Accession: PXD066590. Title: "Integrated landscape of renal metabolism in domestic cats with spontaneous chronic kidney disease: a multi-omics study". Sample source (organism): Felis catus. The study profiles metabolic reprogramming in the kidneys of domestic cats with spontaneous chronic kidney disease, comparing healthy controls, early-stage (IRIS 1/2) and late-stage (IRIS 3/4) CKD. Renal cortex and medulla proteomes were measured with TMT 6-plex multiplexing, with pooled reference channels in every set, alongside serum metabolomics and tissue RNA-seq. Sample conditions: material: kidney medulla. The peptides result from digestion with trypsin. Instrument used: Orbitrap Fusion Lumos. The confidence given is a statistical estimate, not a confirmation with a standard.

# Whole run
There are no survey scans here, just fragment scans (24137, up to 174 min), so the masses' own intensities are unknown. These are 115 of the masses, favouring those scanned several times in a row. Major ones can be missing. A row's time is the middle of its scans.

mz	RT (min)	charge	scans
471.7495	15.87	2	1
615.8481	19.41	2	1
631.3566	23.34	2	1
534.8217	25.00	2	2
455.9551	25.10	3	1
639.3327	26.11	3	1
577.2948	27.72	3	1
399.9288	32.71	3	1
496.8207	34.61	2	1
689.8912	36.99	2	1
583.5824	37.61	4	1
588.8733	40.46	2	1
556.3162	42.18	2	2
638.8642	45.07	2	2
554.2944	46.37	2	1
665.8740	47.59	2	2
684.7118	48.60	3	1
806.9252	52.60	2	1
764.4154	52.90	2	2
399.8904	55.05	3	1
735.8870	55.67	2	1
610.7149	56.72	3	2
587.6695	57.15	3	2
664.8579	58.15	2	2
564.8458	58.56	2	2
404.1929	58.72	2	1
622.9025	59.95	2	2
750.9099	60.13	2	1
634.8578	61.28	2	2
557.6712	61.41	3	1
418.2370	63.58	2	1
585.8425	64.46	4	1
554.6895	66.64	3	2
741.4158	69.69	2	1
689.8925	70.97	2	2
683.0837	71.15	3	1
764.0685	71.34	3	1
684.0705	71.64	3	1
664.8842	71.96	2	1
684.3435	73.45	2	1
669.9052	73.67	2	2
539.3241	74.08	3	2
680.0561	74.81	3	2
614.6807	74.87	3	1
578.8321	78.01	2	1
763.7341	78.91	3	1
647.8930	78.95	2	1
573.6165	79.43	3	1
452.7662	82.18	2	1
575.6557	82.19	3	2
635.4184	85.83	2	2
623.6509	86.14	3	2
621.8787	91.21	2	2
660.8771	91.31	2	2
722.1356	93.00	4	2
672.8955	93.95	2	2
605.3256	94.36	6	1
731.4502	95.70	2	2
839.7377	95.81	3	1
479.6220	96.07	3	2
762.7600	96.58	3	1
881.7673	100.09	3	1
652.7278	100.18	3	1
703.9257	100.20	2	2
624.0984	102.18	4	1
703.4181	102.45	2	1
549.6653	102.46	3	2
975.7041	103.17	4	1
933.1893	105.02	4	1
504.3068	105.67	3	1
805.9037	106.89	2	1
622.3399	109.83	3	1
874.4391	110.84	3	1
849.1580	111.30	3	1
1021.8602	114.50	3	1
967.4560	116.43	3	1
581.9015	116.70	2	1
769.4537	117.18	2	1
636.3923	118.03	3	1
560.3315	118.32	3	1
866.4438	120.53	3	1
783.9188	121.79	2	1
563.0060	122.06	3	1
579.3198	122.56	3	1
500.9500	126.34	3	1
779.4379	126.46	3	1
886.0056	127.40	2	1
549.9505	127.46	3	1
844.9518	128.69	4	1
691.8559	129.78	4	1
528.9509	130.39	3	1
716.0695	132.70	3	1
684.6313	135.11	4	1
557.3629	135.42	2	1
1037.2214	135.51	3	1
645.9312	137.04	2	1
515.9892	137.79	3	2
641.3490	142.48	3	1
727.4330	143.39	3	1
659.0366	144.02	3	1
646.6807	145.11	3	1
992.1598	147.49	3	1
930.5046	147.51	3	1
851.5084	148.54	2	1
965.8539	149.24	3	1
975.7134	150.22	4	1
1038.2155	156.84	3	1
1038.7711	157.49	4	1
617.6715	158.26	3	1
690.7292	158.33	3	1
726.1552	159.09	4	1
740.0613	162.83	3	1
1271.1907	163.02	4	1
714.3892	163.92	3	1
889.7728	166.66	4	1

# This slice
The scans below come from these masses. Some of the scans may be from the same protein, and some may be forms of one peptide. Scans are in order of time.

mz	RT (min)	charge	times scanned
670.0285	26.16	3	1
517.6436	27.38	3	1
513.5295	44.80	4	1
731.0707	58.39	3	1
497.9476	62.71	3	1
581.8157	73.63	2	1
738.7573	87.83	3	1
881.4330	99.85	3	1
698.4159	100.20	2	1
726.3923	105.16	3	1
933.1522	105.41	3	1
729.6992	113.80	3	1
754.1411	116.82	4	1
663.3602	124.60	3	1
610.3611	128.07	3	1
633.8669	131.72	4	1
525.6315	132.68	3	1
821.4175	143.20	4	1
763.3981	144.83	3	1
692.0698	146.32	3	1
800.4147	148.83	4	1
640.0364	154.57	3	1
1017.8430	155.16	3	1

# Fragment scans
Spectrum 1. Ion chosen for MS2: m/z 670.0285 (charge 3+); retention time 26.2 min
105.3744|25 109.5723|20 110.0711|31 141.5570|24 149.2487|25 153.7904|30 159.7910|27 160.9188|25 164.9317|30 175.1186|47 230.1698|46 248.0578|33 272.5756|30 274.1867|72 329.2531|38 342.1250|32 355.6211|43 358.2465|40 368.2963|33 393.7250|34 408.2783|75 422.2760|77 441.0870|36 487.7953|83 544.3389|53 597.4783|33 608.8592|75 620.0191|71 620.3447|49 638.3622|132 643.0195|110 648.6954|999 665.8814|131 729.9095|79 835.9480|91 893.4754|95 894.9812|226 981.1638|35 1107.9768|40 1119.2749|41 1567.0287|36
Peak labels: y1 175.1186, tag ion 230.1698, y2 274.1867, b2++ 358.2465, b3++ 422.2760, b4++ 487.7953, b5++ 544.3389, b6++ 608.8592, parent-CH4SO+++ 648.6954, b7++ 665.8814, b8++ 729.9095
Ranked matches:
* (+229.16)-K(+229.16)QQMLENQM(+15.99)EVR - confident, 99%
Source protein: Spectrin beta chain (SPTBN1, A0ABI7VRP5)

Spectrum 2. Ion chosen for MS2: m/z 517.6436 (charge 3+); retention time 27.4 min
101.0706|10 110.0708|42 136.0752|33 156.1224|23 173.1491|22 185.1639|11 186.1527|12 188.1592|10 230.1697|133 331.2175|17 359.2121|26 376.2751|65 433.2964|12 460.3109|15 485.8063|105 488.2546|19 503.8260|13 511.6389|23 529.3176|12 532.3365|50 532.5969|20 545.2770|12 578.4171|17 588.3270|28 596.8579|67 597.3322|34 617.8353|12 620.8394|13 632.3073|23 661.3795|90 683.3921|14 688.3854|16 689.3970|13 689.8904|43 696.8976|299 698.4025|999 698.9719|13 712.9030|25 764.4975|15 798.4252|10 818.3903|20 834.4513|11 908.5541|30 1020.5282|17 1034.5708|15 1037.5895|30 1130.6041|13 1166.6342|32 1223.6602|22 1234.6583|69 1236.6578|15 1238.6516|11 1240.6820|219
Peak labels: tag ion 230.1697, a1 331.2175, b1 359.2121, y1 376.2751, y3++ 460.3109, b2 488.2546, y4++ 503.8260, parent-H2O+++ 511.6389, y5++ 532.3365, b3 545.2770, b6++ 588.3270, y6++ 596.8579, b4 632.3073, b5 818.3903
Ranked matches:
* (+229.16)-EEGSWK(+229.16)K(+229.16) - probable, 90%
Source protein: Sodium/potassium-transporting ATPase subunit beta (ATP1B1, A0ABI7W9M3)

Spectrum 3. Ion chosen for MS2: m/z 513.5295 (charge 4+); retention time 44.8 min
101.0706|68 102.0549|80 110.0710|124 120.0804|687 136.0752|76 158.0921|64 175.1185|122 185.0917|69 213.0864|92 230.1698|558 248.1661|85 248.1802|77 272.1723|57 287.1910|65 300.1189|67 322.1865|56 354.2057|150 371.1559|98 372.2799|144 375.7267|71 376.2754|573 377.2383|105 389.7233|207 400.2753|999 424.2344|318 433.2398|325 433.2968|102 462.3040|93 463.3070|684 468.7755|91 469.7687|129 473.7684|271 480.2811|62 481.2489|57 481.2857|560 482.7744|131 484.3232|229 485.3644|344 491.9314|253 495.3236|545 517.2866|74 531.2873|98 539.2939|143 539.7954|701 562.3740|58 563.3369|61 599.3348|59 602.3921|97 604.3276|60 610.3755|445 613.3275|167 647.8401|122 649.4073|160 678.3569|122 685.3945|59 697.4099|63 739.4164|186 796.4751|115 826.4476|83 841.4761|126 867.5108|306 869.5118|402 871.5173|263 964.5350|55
Peak labels: Imm-E 102.0549, Imm-H 110.0710, Imm-F 120.0804, int. PD-CO 185.0917, int. PD 213.0864, tag ion 230.1698, b2++ 248.1661, b7+++ 322.1865, b4++ 354.2057, int. PDAS 371.1559, y1 376.2754, b5++ 389.7233, b6-H2O++ 424.2344, b6++ 433.2398, y2 463.3070, b7-H2O++ 473.7684, b11+++ 481.2489, b7++ 482.7744, b2 495.3236, b8-NH3++ 531.2873, b8++ 539.7954, b9-H2O++ 604.3276, y3 610.3755, b9++ 613.3275, b10-H2O++ 647.8401, y4 739.4164, y5 826.4476, b7 964.5350
Ranked matches:
* K(+229.16)HPDASVNFSEFSK(+229.16) - likely, 70%
* (+229.16)-KHPDASVNFSEFSK(+229.16) - unlikely, 30%
Source protein: HMG box domain-containing protein (HMGB1, A0ABI7ZXN5)

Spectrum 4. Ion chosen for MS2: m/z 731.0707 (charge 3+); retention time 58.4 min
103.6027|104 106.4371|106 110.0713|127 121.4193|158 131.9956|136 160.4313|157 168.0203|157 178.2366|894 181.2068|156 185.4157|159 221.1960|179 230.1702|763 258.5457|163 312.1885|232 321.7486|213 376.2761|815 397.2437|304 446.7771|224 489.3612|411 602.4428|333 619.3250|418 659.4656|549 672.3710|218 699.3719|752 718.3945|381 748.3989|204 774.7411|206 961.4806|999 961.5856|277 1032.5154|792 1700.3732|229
Peak labels: tag ion 230.1702, y1 376.2761, y2 489.3612, y3 602.4428, b4 619.3250, y4 659.4656, b5 718.3945, b7 961.4806, y7 961.5856, b8 1032.5154
Ranked matches:
* (+229.16)-QSSSVQDAPTSSQGLLK(+229.16) - confident, 99%
Source protein: TBC1 domain family member 9B (TBC1D9B, A0ABI7ZFV4)

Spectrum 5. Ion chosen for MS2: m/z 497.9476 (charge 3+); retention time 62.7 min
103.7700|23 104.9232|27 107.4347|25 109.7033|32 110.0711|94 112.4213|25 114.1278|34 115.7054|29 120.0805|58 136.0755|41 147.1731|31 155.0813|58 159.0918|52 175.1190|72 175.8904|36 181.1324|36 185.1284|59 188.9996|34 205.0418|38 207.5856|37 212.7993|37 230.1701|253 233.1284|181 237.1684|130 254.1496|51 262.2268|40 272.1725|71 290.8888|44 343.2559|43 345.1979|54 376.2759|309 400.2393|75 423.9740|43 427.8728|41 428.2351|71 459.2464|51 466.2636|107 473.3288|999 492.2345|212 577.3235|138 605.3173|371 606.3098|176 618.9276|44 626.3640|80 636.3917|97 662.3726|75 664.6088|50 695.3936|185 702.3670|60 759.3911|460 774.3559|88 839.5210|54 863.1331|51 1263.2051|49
Peak labels: Imm-Y 136.0755, int. PG 155.0813, tag ion 230.1701, y2++ 237.1684, b1 345.1979, y1 376.2759, b2-CH4SO 428.2351, y2 473.3288, b2 492.2345, a3 577.3235, b3 605.3173, y3 636.3917, b5-CH4SO 695.3936, b4 702.3670, b5 759.3911
Ranked matches:
* (+229.16)-DM(+15.99)LPGPYPK(+229.16) - confident, 99%
Source protein: Complex I-ASHI (NMRK1, A0ABI7YWV1)

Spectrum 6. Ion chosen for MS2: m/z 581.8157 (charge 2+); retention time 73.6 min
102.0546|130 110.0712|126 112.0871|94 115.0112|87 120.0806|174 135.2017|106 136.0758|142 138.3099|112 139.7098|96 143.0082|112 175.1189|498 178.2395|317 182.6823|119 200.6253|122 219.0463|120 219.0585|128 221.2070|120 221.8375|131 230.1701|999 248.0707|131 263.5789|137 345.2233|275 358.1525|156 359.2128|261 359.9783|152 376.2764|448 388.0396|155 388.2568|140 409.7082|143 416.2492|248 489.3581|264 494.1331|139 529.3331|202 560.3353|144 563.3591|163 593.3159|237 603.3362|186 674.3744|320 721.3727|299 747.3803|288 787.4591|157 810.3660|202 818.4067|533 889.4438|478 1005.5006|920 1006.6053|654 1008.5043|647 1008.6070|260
Peak labels: Imm-E 102.0546, Imm-R-NH3 112.0871, y1 175.1189, tag ion 230.1701, y3 345.2233, a1 388.2568, b1 416.2492, b2 529.3331, y6 747.3803, b4 818.4067, b5 889.4438
Ranked matches:
* (+229.16)-WLC(+57.02)EAVR - probable, 95%
Source protein: Secreted frizzled-related protein 1 (SFRP1, A0ABI7XWQ5)

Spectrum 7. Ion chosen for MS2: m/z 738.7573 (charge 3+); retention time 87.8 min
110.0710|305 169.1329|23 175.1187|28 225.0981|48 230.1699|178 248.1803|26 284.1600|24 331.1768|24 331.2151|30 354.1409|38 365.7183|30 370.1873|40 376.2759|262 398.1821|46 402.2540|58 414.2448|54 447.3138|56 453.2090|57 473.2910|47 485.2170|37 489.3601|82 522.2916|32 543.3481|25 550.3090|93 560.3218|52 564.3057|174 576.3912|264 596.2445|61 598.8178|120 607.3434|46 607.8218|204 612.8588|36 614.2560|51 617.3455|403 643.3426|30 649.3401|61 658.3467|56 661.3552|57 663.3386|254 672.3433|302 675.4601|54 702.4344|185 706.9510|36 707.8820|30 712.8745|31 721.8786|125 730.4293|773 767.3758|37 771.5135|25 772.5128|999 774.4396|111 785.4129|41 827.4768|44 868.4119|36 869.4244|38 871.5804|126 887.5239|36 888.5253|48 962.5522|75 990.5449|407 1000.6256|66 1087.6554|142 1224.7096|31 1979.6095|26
Peak labels: Imm-H 110.0710, int. HS 225.0981, tag ion 230.1699, int. PVS 284.1600, b1 331.2151, int. HSE 354.1409, y1 376.2759, int. PYH 398.1821, b2 402.2540, int. HSEV 453.2090, b3 473.2910, int. PYHS 485.2170, y2 489.3601, b4 560.3218, b9++ 564.3057, y3 576.3912, b10-H2O++ 598.8178, b10++ 607.8218, y9++ 612.8588, int. PYHSE 614.2560, b5 617.3455, b11-H2O++ 663.3386, b11++ 672.3433, y4 675.4601, a6 702.4344, b12-H2O++ 712.8745, b12++ 721.8786, b6 730.4293, y5 772.5128, b7 827.4768, y6 871.5804, a8 962.5522, b8 990.5449, y7 1000.6256, y8 1087.6554, y9 1224.7096
Ranked matches:
* (+229.16)-TAASGIPYHSEVPVSLK(+229.16) - confident, 99%
Source protein: Spectrin beta chain (SPTBN1, A0ABI7VRP5)
Another precursor seems to contribute: (+229.16)-GC(+57.02)ITIIGGGDTATC(+57.02)C(+57.02)AK(+229.16) (3+), giving y2 447.3138, y3 607.3434, b4 661.3552, y4 767.3758, b5 774.4396, b6 887.5239

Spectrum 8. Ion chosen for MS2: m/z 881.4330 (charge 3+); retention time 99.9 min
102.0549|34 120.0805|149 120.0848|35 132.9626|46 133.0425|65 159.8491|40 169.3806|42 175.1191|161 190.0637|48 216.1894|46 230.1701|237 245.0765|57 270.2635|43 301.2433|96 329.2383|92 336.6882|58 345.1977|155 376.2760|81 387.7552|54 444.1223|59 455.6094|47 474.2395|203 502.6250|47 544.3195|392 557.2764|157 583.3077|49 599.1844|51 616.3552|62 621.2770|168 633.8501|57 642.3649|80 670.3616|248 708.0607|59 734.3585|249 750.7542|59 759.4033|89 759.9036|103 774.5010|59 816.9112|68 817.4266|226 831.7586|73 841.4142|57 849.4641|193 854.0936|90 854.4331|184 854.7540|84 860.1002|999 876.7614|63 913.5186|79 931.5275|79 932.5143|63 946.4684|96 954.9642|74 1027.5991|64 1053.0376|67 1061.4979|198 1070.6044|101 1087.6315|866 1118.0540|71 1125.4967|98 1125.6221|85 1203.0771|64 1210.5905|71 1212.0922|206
Peak labels: Imm-E 102.0549, Imm-F 120.0805, Imm-C(cam) 133.0425, y1 175.1191, tag ion 230.1701, b1 345.1977, y4++ 387.7552, b2 474.2395, y7++ 544.3195, b3-CH4SO 557.2764, b3 621.2770, y9-NH3++ 642.3649, b4-CH4SO 670.3616, b4 734.3585, y11++ 759.4033, y11++ iso1 759.9036, y4 774.5010, y12++ 816.9112, b5-CH4SO 817.4266, parent-CH4SO+++ 860.1002, int. PSEIK(+229.16)E 913.5186, b6-CH4SO 946.4684, y14++ 954.9642, b7-CH4SO 1061.4979, y7-NH3 1070.6044, y7 1087.6315, b7 1125.4967
Ranked matches:
* (+229.16)-DEM(+15.99)IFEDC(+57.02)GNVPSEIK(+229.16)ER - confident, 99%
Source protein: Sodium/potassium-transporting ATPase subunit beta (ATP1B1, A0ABI7W9M3)

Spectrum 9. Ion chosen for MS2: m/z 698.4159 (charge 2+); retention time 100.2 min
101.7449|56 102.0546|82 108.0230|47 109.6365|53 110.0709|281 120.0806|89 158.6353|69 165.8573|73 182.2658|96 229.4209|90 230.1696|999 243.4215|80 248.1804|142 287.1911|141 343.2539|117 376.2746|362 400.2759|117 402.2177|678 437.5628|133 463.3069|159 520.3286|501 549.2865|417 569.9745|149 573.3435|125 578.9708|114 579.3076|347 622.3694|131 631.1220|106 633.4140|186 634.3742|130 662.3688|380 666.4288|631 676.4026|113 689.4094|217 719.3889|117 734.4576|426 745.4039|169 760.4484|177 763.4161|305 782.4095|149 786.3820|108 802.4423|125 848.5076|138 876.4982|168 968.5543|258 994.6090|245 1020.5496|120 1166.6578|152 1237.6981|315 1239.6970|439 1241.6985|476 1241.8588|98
Peak labels: Imm-F 120.0806, tag ion 230.1696, b1 287.1911, y1 376.2746, b2 402.2177, y2 463.3069, y3 520.3286, b3 549.2865, y4 633.4140, a4 634.3742, b4 662.3688, parent-H2O++ 689.4094, y5 734.4576, b5-H2O 745.4039, b5 763.4161, a6 848.5076, b6 876.4982, y7 994.6090, b8 1020.5496
Ranked matches:
* (+229.16)-GDFITIGSK(+229.16) - confident, 99%
Source protein: Acylglycerol kinase, mitochondrial (AGK, A0ABI7YVQ5)

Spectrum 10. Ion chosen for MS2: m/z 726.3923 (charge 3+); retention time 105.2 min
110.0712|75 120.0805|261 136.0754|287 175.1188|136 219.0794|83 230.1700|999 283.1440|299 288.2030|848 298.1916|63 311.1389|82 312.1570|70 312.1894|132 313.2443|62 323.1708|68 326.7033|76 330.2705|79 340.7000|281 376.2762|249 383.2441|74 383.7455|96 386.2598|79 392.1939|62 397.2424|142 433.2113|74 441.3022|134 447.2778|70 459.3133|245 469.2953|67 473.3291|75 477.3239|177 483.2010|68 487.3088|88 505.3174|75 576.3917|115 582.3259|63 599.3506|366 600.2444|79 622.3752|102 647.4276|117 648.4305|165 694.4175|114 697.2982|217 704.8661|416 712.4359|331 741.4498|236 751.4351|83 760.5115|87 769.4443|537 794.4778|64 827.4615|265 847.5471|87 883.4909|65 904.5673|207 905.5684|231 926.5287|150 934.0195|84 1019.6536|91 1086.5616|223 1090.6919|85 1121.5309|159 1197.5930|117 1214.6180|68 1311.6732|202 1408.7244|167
Peak labels: Imm-F 120.0805, Imm-Y 136.0754, y1 175.1188, tag ion 230.1700, a2 283.1440, y2 288.2030, b2 311.1389, int. PVD 312.1570, int. PPQ 323.1708, int. TK(+229.16)-H2O 441.3022, int. TK(+229.16) 459.3133, int. PPQC(+57.02) 483.2010, y5-NH3 582.3259, y5 599.3506, int. PQC(+57.02)VD 600.2444, int. YTK(+229.16) 622.3752, y6-H2O 694.4175, int. PPQC(+57.02)VD 697.2982, y12++ 704.8661, y6 712.4359, a4 741.4498, b4-H2O 751.4351, b4 769.4443, y7 827.4615, y13++ 883.4909, y8 926.5287, y14++ 934.0195, y9 1086.5616, y10-NH3 1197.5930, y10 1214.6180, y11 1311.6732, y12 1408.7244
Ranked matches:
* FYTK(+229.16)PPQC(+57.02)VDIPVDLR - confident, 99%
Source protein: Secreted frizzled-related protein 1 (SFRP1, A0ABI7XWQ5)

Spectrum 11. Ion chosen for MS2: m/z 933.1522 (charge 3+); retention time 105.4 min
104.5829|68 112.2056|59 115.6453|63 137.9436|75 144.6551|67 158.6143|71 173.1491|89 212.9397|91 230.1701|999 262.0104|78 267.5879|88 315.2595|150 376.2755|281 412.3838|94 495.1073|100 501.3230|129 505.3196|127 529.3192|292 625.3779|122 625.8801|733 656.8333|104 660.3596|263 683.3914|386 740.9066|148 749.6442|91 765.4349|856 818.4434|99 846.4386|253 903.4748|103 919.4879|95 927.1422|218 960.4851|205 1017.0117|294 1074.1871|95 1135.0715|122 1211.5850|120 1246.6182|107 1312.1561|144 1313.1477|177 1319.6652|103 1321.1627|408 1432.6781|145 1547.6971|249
Peak labels: tag ion 230.1701, a1 315.2595, y1 376.2755, a3 501.3230, y2 505.3196, b3 529.3192, y6++ 625.8801, b4 660.3596, y7++ 683.3914, y8++ 740.9066, y4 765.4349, a5 818.4434, b5 846.4386, y12++ 919.4879, parent-H2O+++ 927.1422, b6 960.4851, b14++ 1017.0117, y15++ 1135.0715, b17++ 1211.5850, b9 1246.6182, b11 1432.6781, b12 1547.6971
Ranked matches:
* (+229.16)-LGEMWNNTAADDK(+229.16)QPYEK(+229.16) - confident, 99%
Source protein: HMG box domain-containing protein (HMGB1, A0ABI7ZXN5)

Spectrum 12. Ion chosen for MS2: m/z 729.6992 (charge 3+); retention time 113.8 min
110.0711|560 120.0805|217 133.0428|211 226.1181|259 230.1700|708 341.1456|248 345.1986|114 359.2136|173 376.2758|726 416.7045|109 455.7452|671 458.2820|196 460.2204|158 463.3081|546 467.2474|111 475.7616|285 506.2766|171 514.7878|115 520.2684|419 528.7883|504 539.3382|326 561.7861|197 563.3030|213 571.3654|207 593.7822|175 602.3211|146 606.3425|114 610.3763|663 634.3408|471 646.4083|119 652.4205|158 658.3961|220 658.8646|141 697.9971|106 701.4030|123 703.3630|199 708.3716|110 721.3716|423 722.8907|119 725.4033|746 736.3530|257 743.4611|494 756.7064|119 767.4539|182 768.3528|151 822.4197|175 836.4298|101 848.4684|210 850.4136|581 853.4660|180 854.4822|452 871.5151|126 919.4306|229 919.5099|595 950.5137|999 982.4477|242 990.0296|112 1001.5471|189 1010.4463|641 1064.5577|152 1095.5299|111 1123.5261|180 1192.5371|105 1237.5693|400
Peak labels: Imm-F 120.0805, Imm-C(cam) 133.0428, int. PQ 226.1181, tag ion 230.1700, int. PQD 341.1456, b1 359.2136, y1 376.2758, y2 463.3081, y6-NH3++ 467.2474, y6++ 475.7616, b2 506.2766, b3 563.3030, a4 606.3425, y3 610.3763, b4 634.3408, b5-H2O 703.3630, y4-NH3 708.3716, b5 721.3716, y4 725.4033, a6 822.4197, y5-NH3 836.4298, b6 850.4136, y5 853.4660, y6 950.5137, a7 982.4477, b7 1010.4463, y7 1064.5577, a8 1095.5299, b8 1123.5261, b9 1237.5693
Ranked matches:
* (+229.16)-EFGASEC(+57.02)INPQDFSK(+229.16) - confident, 99%
Source protein: S-(hydroxymethyl)glutathione dehydrogenase (ADH5, A0ABI7ZZ88)

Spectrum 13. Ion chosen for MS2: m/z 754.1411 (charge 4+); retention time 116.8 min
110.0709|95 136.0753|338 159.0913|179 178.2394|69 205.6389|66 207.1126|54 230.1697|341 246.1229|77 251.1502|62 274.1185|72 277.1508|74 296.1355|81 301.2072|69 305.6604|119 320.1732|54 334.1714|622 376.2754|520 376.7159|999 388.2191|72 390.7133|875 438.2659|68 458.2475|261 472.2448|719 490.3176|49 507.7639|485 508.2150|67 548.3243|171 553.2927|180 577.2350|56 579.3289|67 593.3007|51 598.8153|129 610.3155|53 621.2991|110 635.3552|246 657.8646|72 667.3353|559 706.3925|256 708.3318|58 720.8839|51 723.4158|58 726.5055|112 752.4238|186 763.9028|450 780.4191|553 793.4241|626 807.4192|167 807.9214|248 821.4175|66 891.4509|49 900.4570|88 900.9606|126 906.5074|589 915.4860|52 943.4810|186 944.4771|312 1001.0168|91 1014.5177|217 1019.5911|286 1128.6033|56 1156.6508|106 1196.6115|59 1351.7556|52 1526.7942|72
Peak labels: Imm-H 110.0709, Imm-Y 136.0753, Imm-W 159.0913, tag ion 230.1697, int. SW-CO 246.1229, int. HL 251.1502, int. SW 274.1185, b3++ 277.1508, int. GTH 296.1355, b1 301.2072, b4++ 305.6604, b5++ 334.1714, y1 376.2754, b6++ 390.7133, b2 438.2659, b7++ 472.2448, b8++ 507.7639, int. PDGTH 508.2150, y3 548.3243, b3 553.2927, b10-H2O++ 598.8153, b4 610.3155, int. PDGTHL 621.2991, y4 635.3552, y11++ 657.8646, b5 667.3353, y5 706.3925, a6 752.4238, y13++ 763.9028, b6 780.4191, y6 793.4241, y14++ 807.4192, y14++ iso1 807.9214, y15-H2O++ 891.4509, y15++ 900.4570, y15++ iso1 900.9606, y7 906.5074, a7 915.4860, b7 943.4810, b8 1014.5177, y8 1019.5911, y9 1156.6508, y13 1526.7942
Ranked matches:
* (+229.16)-AHDGGIYAISWSPDGTHLLSASGDK(+229.16) - confident, 99%
Source protein: WD repeat domain 1 (WDR1, A0ABI7ZXA9)

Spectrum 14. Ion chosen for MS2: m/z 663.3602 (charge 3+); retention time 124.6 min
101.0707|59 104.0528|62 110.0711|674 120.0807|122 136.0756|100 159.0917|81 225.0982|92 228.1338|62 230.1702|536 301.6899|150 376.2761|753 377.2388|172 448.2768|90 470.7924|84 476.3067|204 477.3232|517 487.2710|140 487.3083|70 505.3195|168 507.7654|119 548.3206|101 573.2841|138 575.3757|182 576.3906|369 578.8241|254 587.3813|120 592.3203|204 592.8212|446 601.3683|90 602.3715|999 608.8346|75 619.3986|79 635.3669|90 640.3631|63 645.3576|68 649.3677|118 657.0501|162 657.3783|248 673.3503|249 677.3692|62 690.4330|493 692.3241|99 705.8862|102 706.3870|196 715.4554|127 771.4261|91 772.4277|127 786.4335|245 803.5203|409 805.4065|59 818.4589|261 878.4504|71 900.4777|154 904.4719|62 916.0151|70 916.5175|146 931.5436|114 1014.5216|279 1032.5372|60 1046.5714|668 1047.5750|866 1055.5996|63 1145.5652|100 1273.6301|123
Peak labels: Imm-Q 101.0707, Imm-M 104.0528, Imm-W 159.0917, tag ion 230.1702, y3++ 301.6899, y1 376.2761, b2 487.2710, y2-H2O 487.3083, y2 505.3195, y8-H2O++ 592.8212, y3 602.3715, a3 645.3576, y9-H2O++ 649.3677, b3 673.3503, y4 715.4554, b4 786.4335, b5 900.4777, b6 1014.5216, b7 1145.5652, b8 1273.6301
Ranked matches:
* (+229.16)-EQWLNNMQIPEK(+229.16) - confident, 99%
Source protein: Spectrin beta chain (SPTBN1, A0ABI7VRP5)
Another precursor seems to contribute: (+229.16)-FVVDQLDHLNVTK(+229.16) (3+), giving b2 476.3067, y2 477.3232, b3 575.3757, y3 576.3906, y4 690.4330, y5 803.5203, b5 818.4589, b6 931.5436, b7 1046.5714, y7 1055.5996

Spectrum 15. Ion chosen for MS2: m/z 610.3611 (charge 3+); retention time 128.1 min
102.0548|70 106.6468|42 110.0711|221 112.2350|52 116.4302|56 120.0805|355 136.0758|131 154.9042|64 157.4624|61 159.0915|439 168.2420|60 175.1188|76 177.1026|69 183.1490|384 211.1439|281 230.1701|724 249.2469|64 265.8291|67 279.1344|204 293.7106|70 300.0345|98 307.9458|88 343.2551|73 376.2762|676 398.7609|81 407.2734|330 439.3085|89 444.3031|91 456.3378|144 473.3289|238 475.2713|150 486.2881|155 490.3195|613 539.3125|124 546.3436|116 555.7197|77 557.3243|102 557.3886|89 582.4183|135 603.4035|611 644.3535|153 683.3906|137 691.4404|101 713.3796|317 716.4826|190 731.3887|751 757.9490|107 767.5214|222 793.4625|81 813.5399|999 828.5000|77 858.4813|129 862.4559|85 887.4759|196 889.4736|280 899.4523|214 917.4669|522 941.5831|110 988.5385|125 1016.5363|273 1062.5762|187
Peak labels: Imm-W 159.0915, int. PL-CO 183.1490, int. PL 211.1439, tag ion 230.1701, y1 376.2762, y5-NH3++ 398.7609, y5++ 407.2734, b2 486.2881, y2 490.3195, b3-H2O 539.3125, b3 557.3243, y3 603.4035, b4 644.3535, b5-H2O 713.3796, y4 716.4826, b5 731.3887, y5 813.5399, a6 889.4736, b6-H2O 899.4523, b6 917.4669, a7 988.5385, b7 1016.5363
Ranked matches:
* (+229.16)-QQASSWVPLLNK(+229.16) - confident, 99%
Source protein: Secreted frizzled-related protein 1 (SFRP1, A0ABI7XWQ5)

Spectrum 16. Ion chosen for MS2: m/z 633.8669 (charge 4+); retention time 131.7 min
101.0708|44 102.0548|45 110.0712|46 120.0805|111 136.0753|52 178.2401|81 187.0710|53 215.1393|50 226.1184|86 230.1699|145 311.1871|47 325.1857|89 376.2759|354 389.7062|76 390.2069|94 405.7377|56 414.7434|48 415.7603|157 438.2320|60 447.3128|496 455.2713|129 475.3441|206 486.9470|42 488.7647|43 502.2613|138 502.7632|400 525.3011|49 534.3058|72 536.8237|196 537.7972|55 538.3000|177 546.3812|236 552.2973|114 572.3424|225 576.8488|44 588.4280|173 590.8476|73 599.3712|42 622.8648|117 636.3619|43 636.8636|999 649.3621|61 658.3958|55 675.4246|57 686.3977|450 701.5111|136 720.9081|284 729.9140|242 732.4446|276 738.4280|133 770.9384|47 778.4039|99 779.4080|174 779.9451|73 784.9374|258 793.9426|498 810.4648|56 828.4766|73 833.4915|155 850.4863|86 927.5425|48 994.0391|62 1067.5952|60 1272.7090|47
Peak labels: Imm-Q 101.0708, Imm-E 102.0548, int. GE 187.0710, int. LT 215.1393, tag ion 230.1699, y1 376.2759, b3++ 415.7603, y2 447.3128, b5++ 536.8237, y3 546.3812, b6++ 572.3424, b7++ 636.8636, y4-NH3 658.3958, y4 675.4246, b8++ 686.3977, b9-H2O++ 720.9081, b9++ 729.9140, y5 732.4446, b10-H2O++ 784.9374, b10++ 793.9426, y6 833.4915, b11++ 850.4863, b14++ 994.0391, b7 1272.7090
Ranked matches:
* (+229.16)-K(+229.16)QDLEAEVSQLTGEVAK(+229.16) - confident, 99%
Source protein: Diaphanous related formin 1 (DIAPH1, A0ABI8AE15)

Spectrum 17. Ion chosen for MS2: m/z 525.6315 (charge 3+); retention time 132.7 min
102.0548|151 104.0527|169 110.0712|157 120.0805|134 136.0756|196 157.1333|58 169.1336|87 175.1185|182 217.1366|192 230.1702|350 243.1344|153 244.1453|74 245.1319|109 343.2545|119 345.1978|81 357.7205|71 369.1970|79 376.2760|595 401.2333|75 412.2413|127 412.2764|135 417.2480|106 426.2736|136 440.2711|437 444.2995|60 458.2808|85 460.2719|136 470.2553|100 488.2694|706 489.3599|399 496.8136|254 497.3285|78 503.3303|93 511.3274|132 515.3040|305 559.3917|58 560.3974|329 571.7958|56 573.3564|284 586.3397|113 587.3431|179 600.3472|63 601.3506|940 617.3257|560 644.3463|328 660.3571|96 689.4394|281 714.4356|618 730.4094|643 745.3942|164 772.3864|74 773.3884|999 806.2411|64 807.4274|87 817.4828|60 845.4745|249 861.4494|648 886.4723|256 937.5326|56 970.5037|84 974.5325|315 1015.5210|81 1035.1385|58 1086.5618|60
Peak labels: Imm-E 102.0548, Imm-M 104.0527, y1 175.1185, tag ion 230.1702, b2 401.2333, y3 417.2480, a3 460.2719, b3-H2O 470.2553, b3 488.2694, a4 573.3564, b4 601.3506, y5 617.3257, b5 714.4356, y6 730.4094, a6 817.4828, b6 845.4745, y7 861.4494, y8 974.5325
Ranked matches:
* (+229.16)-GNSIIMLEALER - confident, 99%
Source protein: Small nuclear ribonucleoprotein G (LOC109499203, A0ABI7YES7)

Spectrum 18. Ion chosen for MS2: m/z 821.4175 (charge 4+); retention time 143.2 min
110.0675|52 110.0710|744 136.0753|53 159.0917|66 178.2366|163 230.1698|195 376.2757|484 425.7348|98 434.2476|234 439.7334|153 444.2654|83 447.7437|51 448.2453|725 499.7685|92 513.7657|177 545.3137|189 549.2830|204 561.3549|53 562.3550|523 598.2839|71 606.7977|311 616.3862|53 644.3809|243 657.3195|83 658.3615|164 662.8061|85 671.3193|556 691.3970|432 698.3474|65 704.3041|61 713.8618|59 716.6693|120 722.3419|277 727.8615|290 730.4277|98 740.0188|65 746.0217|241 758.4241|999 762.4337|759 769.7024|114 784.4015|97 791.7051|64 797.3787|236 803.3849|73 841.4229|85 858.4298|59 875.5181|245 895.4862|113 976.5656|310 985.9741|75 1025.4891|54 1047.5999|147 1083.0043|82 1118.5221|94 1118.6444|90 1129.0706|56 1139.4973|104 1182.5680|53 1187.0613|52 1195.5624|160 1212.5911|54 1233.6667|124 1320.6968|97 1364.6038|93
Peak labels: Imm-H 110.0710, Imm-W 159.0917, tag ion 230.1698, y1 376.2757, b6-NH3++ 439.7334, b2 444.2654, b6++ 448.2453, b7++ 513.7657, b3 545.3137, b8++ 549.2830, y2 562.3550, b9-NH3++ 598.2839, b9++ 606.7977, a4 616.3862, b4 644.3809, b10-NH3++ 662.8061, b10++ 671.3193, y3 691.3970, b18+++ 722.3419, b11++ 727.8615, a5 730.4277, b19+++ 746.0217, b5 758.4241, y4 762.4337, b20+++ 769.7024, b12++ 784.4015, b21+++ 803.3849, b13++ 841.4229, y14++ 858.4298, y5 875.5181, b6 895.4862, y6 976.5656, b17++ 1025.4891, y7 1047.5999, b18++ 1083.0043, b19++ 1118.5221, y8 1118.6444, y19++ 1129.0706, b9-NH3 1195.5624, b9 1212.5911, y9 1233.6667, y10 1320.6968
Ranked matches:
* (+229.16)-VDTVNHMADELINSGHSDAATIAEWK(+229.16) - confident, 99%
Source protein: Spectrin beta chain (SPTBN1, A0ABI7VRP5)

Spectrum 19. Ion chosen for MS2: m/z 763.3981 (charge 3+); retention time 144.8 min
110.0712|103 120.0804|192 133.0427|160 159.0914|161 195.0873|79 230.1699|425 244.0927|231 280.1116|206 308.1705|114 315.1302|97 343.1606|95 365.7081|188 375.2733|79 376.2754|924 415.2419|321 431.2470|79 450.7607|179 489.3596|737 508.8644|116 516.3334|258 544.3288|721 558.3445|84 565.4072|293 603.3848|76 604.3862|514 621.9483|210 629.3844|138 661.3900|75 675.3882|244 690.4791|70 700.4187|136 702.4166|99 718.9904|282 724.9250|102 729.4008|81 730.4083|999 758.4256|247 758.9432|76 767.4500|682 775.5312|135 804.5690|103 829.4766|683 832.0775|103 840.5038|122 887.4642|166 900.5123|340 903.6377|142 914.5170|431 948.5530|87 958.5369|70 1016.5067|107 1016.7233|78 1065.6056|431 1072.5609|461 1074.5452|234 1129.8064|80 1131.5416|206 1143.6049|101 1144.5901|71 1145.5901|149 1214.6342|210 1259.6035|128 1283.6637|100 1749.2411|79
Peak labels: Imm-F 120.0804, Imm-C(cam) 133.0427, Imm-W 159.0914, tag ion 230.1699, int. AGD 244.0927, int. AGDA 315.1302, int. VAGD 343.1606, y1 376.2754, b2 431.2470, y2 489.3596, a3 516.3334, b3 544.3288, y3 604.3862, a4 702.4166, b4 730.4083, y4 767.4500, b5 829.4766, b6 900.5123, y5 914.5170, b8 1072.5609, y6 1074.5452, b9 1143.6049, parent++ 1144.5901, y7 1145.5901, b10 1214.6342
Ranked matches:
* (+229.16)-SNIWVAGDAAC(+57.02)FYDIK(+229.16) - confident, 99%
Source protein: Apoptosis inducing factor mitochondria associated 1 (AIFM1, A0ABI7W2A8)

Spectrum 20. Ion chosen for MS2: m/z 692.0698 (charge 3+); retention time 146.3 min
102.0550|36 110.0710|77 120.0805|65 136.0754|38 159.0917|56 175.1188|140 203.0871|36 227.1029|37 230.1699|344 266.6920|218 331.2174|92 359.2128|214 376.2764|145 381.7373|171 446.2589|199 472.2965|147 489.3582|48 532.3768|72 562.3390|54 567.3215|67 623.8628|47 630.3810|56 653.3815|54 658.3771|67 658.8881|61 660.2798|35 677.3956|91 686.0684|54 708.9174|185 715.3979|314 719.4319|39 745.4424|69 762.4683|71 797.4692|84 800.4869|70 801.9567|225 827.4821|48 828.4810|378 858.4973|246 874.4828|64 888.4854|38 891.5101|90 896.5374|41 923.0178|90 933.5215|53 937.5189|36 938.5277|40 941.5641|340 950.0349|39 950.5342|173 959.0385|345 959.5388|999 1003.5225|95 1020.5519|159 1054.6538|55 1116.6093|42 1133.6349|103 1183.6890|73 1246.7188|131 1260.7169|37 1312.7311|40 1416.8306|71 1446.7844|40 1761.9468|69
Peak labels: Imm-E 102.0550, Imm-W 159.0917, y1 175.1188, tag ion 230.1699, y2++ 266.6920, y3++ 331.2174, b1 359.2128, y4++ 381.7373, y5++ 446.2589, b2 472.2965, y2 532.3768, y7++ 567.3215, y8++ 623.8628, a3 630.3810, b3 658.3771, parent-H2O+++ 686.0684, y10++ 708.9174, b4 715.3979, y4-NH3 745.4424, y4 762.4683, a5 800.4869, y11++ 801.9567, b5 828.4810, y12++ 858.4973, y5-NH3 874.4828, y5 891.5101, b6 941.5641, y6-NH3 1003.5225, y6 1020.5519, b7 1054.6538, y7-NH3 1116.6093, y7 1133.6349, b8 1183.6890, y8 1246.7188, b9 1312.7311, y10 1416.8306
Ranked matches:
* (+229.16)-ELWGLLIEETEK(+229.16)R - confident, 99%
Source protein: Spectrin beta chain (SPTBN1, A0ABI7VRP5)

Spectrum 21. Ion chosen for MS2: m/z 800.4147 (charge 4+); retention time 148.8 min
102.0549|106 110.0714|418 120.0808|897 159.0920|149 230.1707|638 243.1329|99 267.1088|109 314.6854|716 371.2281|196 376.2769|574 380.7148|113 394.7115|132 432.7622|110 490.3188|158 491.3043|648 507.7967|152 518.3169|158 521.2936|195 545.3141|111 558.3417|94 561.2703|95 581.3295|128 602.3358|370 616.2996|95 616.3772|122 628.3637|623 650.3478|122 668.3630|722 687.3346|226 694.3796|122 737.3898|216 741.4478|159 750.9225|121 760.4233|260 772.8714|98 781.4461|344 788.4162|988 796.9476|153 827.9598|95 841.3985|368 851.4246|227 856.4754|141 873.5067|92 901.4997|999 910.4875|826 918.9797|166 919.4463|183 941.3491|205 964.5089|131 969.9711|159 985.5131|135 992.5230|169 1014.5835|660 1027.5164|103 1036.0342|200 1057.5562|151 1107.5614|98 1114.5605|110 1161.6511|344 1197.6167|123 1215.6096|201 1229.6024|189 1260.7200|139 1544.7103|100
Peak labels: Imm-E 102.0549, Imm-H 110.0714, Imm-F 120.0808, Imm-W 159.0920, tag ion 230.1707, int. HE 267.1088, y3++ 314.6854, y4++ 371.2281, y1 376.2769, y2 491.3043, b3 545.3141, y12+++ 561.2703, b4 602.3358, y3 628.3637, y4 741.4478, a5 760.4233, y11++ 772.8714, b5 788.4162, b13++ 827.9598, y12++ 841.3985, y5 856.4754, a6 873.5067, b6 901.4997, y14++ 919.4463, y15++ 969.9711, y6 985.5131, b16++ 992.5230, b7 1014.5835, b18++ 1107.5614, y7 1114.5605, b8 1161.6511, y8 1215.6096, b20++ 1229.6024, b9 1260.7200
Ranked matches:
* (+229.16)-SVEGWILFVTGVHEEATEEDIHDK(+229.16) - confident, 99%
Source protein: RNA-binding protein 8A (RBM8A, A0ABI7YK54)

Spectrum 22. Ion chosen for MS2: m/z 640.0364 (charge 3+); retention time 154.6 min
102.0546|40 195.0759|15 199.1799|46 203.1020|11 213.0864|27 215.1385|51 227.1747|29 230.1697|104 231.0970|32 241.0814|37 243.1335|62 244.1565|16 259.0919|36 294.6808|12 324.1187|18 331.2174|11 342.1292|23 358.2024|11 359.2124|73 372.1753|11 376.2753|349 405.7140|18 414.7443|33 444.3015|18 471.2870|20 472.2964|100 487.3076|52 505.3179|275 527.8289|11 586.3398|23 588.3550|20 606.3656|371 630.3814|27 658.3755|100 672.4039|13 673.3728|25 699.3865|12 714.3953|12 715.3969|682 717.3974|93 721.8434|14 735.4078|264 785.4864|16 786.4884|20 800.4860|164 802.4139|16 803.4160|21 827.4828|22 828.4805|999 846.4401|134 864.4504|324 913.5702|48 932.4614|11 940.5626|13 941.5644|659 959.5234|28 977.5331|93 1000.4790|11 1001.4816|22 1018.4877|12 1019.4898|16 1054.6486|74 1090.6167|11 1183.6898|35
Relative to scan 20, this peptide measures about 156.10 Da lighter. The peaks in common include that scan's b1, b2, b3, b4, b5, b6, b7 and b8. Shifted by that mass: that scan's y2 to 376.2753 (y1 here), y4 to 606.3656 (y3 here), y5 to 735.4078 (y4 here), y6 to 864.4504 (y5 here), y7 to 977.5331 (y6 here).
Peak labels: Imm-E 102.0546, int. LL-CO 199.1799, int. ET-CO 203.1020, int. ET-H2O 213.0864, int. IE-CO 215.1385, int. LL 227.1747, tag ion 230.1697, int. ET 231.0970, int. EE-H2O 241.0814, int. IE 243.1335, y2-H2O++ 244.1565, int. EE 259.0919, y3-H2O++ 294.6808, a1 331.2174, b1 359.2124, int. IEE 372.1753, y1 376.2753, a2 444.3015, b2 472.2964, y2-H2O 487.3076, y2 505.3179, y3-H2O 588.3550, y3 606.3656, a3 630.3814, b3 658.3755, b4 715.3969, y4-H2O 717.3974, y4 735.4078, a5 800.4860, b5 828.4805, y5-H2O 846.4401, y5 864.4504, a6 913.5702, b6 941.5644, y6-H2O 959.5234, y6 977.5331, b7 1054.6486, y7 1090.6167, b8 1183.6898
Ranked matches:
* (+229.16)-ELWGLLIEETEK(+229.16) - confident, 99%
Source protein: Spectrin beta chain (SPTBN1, A0ABI7VRP5)

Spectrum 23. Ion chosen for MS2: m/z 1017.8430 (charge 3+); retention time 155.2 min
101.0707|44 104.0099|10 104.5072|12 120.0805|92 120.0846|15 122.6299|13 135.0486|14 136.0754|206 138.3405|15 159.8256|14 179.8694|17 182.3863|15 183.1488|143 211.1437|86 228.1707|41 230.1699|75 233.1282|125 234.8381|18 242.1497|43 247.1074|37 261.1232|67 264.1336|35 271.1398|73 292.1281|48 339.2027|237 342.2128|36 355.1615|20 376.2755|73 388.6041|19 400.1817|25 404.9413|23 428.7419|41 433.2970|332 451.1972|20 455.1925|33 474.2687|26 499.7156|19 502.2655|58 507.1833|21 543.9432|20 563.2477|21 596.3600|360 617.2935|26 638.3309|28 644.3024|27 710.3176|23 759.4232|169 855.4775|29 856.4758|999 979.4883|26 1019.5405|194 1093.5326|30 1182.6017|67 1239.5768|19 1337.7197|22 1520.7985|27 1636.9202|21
Peak labels: Imm-Q 101.0707, Imm-F 120.0805, Imm-Y 136.0754, int. PL-CO 183.1488, int. PL 211.1437, tag ion 230.1699, int. YP-CO 233.1282, int. LQ 242.1497, int. YP 261.1232, int. QY-CO 264.1336, b3 271.1398, int. QY 292.1281, int. PLQ 339.2027, y1 376.2755, int. GNVE 400.1817, y5++ 428.7419, y2 433.2970, int. QYY 455.1925, int. PLQY 502.2655, y3 596.3600, b6-H2O 644.3024, y4 759.4232, y5 856.4758, b9 979.4883, y6 1019.5405, b11 1093.5326, y7 1182.6017, b12-NH3 1239.5768, y10 1520.7985
Ranked matches:
* VGNVEYFGLGGYAGFPLQYYPYYGK(+229.16) - probable, 90%
Source protein: Sodium/potassium-transporting ATPase subunit beta (ATP1B1, A0ABI7W9M3)

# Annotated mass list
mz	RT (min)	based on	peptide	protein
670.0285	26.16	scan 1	(+229.16)-K(+229.16)QQMLENQM(+15.99)EVR	SPTBN1
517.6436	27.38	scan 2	(+229.16)-EEGSWK(+229.16)K(+229.16)	ATP1B1
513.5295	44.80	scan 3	K(+229.16)HPDASVNFSEFSK(+229.16) (site uncertain)	HMGB1
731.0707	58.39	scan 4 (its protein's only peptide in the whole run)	(+229.16)-QSSSVQDAPTSSQGLLK(+229.16)	TBC1D9B (rests on one peptide)
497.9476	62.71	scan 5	(+229.16)-DM(+15.99)LPGPYPK(+229.16)	NMRK1
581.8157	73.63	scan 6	(+229.16)-WLC(+57.02)EAVR	SFRP1
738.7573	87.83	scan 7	(+229.16)-TAASGIPYHSEVPVSLK(+229.16)	SPTBN1
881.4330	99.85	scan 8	(+229.16)-DEM(+15.99)IFEDC(+57.02)GNVPSEIK(+229.16)ER	ATP1B1
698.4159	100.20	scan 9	(+229.16)-GDFITIGSK(+229.16)	AGK
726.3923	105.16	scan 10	FYTK(+229.16)PPQC(+57.02)VDIPVDLR	SFRP1
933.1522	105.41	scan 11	(+229.16)-LGEMWNNTAADDK(+229.16)QPYEK(+229.16)	HMGB1
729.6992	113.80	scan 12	(+229.16)-EFGASEC(+57.02)INPQDFSK(+229.16)	ADH5
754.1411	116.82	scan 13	(+229.16)-AHDGGIYAISWSPDGTHLLSASGDK(+229.16)	WDR1
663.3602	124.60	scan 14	(+229.16)-EQWLNNMQIPEK(+229.16)	SPTBN1
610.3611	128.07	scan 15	(+229.16)-QQASSWVPLLNK(+229.16)	SFRP1
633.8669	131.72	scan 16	(+229.16)-K(+229.16)QDLEAEVSQLTGEVAK(+229.16)	DIAPH1
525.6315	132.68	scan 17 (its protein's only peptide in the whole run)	(+229.16)-GNSIIMLEALER	Small nuclear ribonucleoprotein G (A0ABI7YES7) (rests on one peptide)
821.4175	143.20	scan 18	(+229.16)-VDTVNHMADELINSGHSDAATIAEWK(+229.16)	SPTBN1
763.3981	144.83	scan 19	(+229.16)-SNIWVAGDAAC(+57.02)FYDIK(+229.16)	AIFM1
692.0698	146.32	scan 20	(+229.16)-ELWGLLIEETEK(+229.16)R	SPTBN1
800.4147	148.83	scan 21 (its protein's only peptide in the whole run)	(+229.16)-SVEGWILFVTGVHEEATEEDIHDK(+229.16)	RBM8A (rests on one peptide)
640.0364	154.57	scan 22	(+229.16)-ELWGLLIEETEK(+229.16)	SPTBN1
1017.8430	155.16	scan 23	VGNVEYFGLGGYAGFPLQYYPYYGK(+229.16)	ATP1B1

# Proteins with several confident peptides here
- Scans 1, 7, 14, 18, 20 and 22: 6 peptides of Spectrin beta chain (SPTBN1, A0ABI7VRP5). These scans cover residues 856-867, 1408-1419, 1559-1571, 1742-1767 and 2229-2245 of its 2351 residues.
- Scans 2, 8 and 23: 3 peptides of Sodium/potassium-transporting ATPase subunit beta (ATP1B1, A0ABI7W9M3). These scans cover residues 8-14, 119-136 and 224-248 of its 303 residues.
- Scans 3 and 11: 2 peptides of HMG box domain-containing protein (HMGB1, A0ABI7ZXN5). These scans cover residues 30-43 and 129-146 of its 215 residues.
- Scans 6, 10 and 15: 3 peptides of Secreted frizzled-related protein 1 (SFRP1, A0ABI7XWQ5). These scans cover residues 51-66, 92-103 and 131-137 of its 314 residues.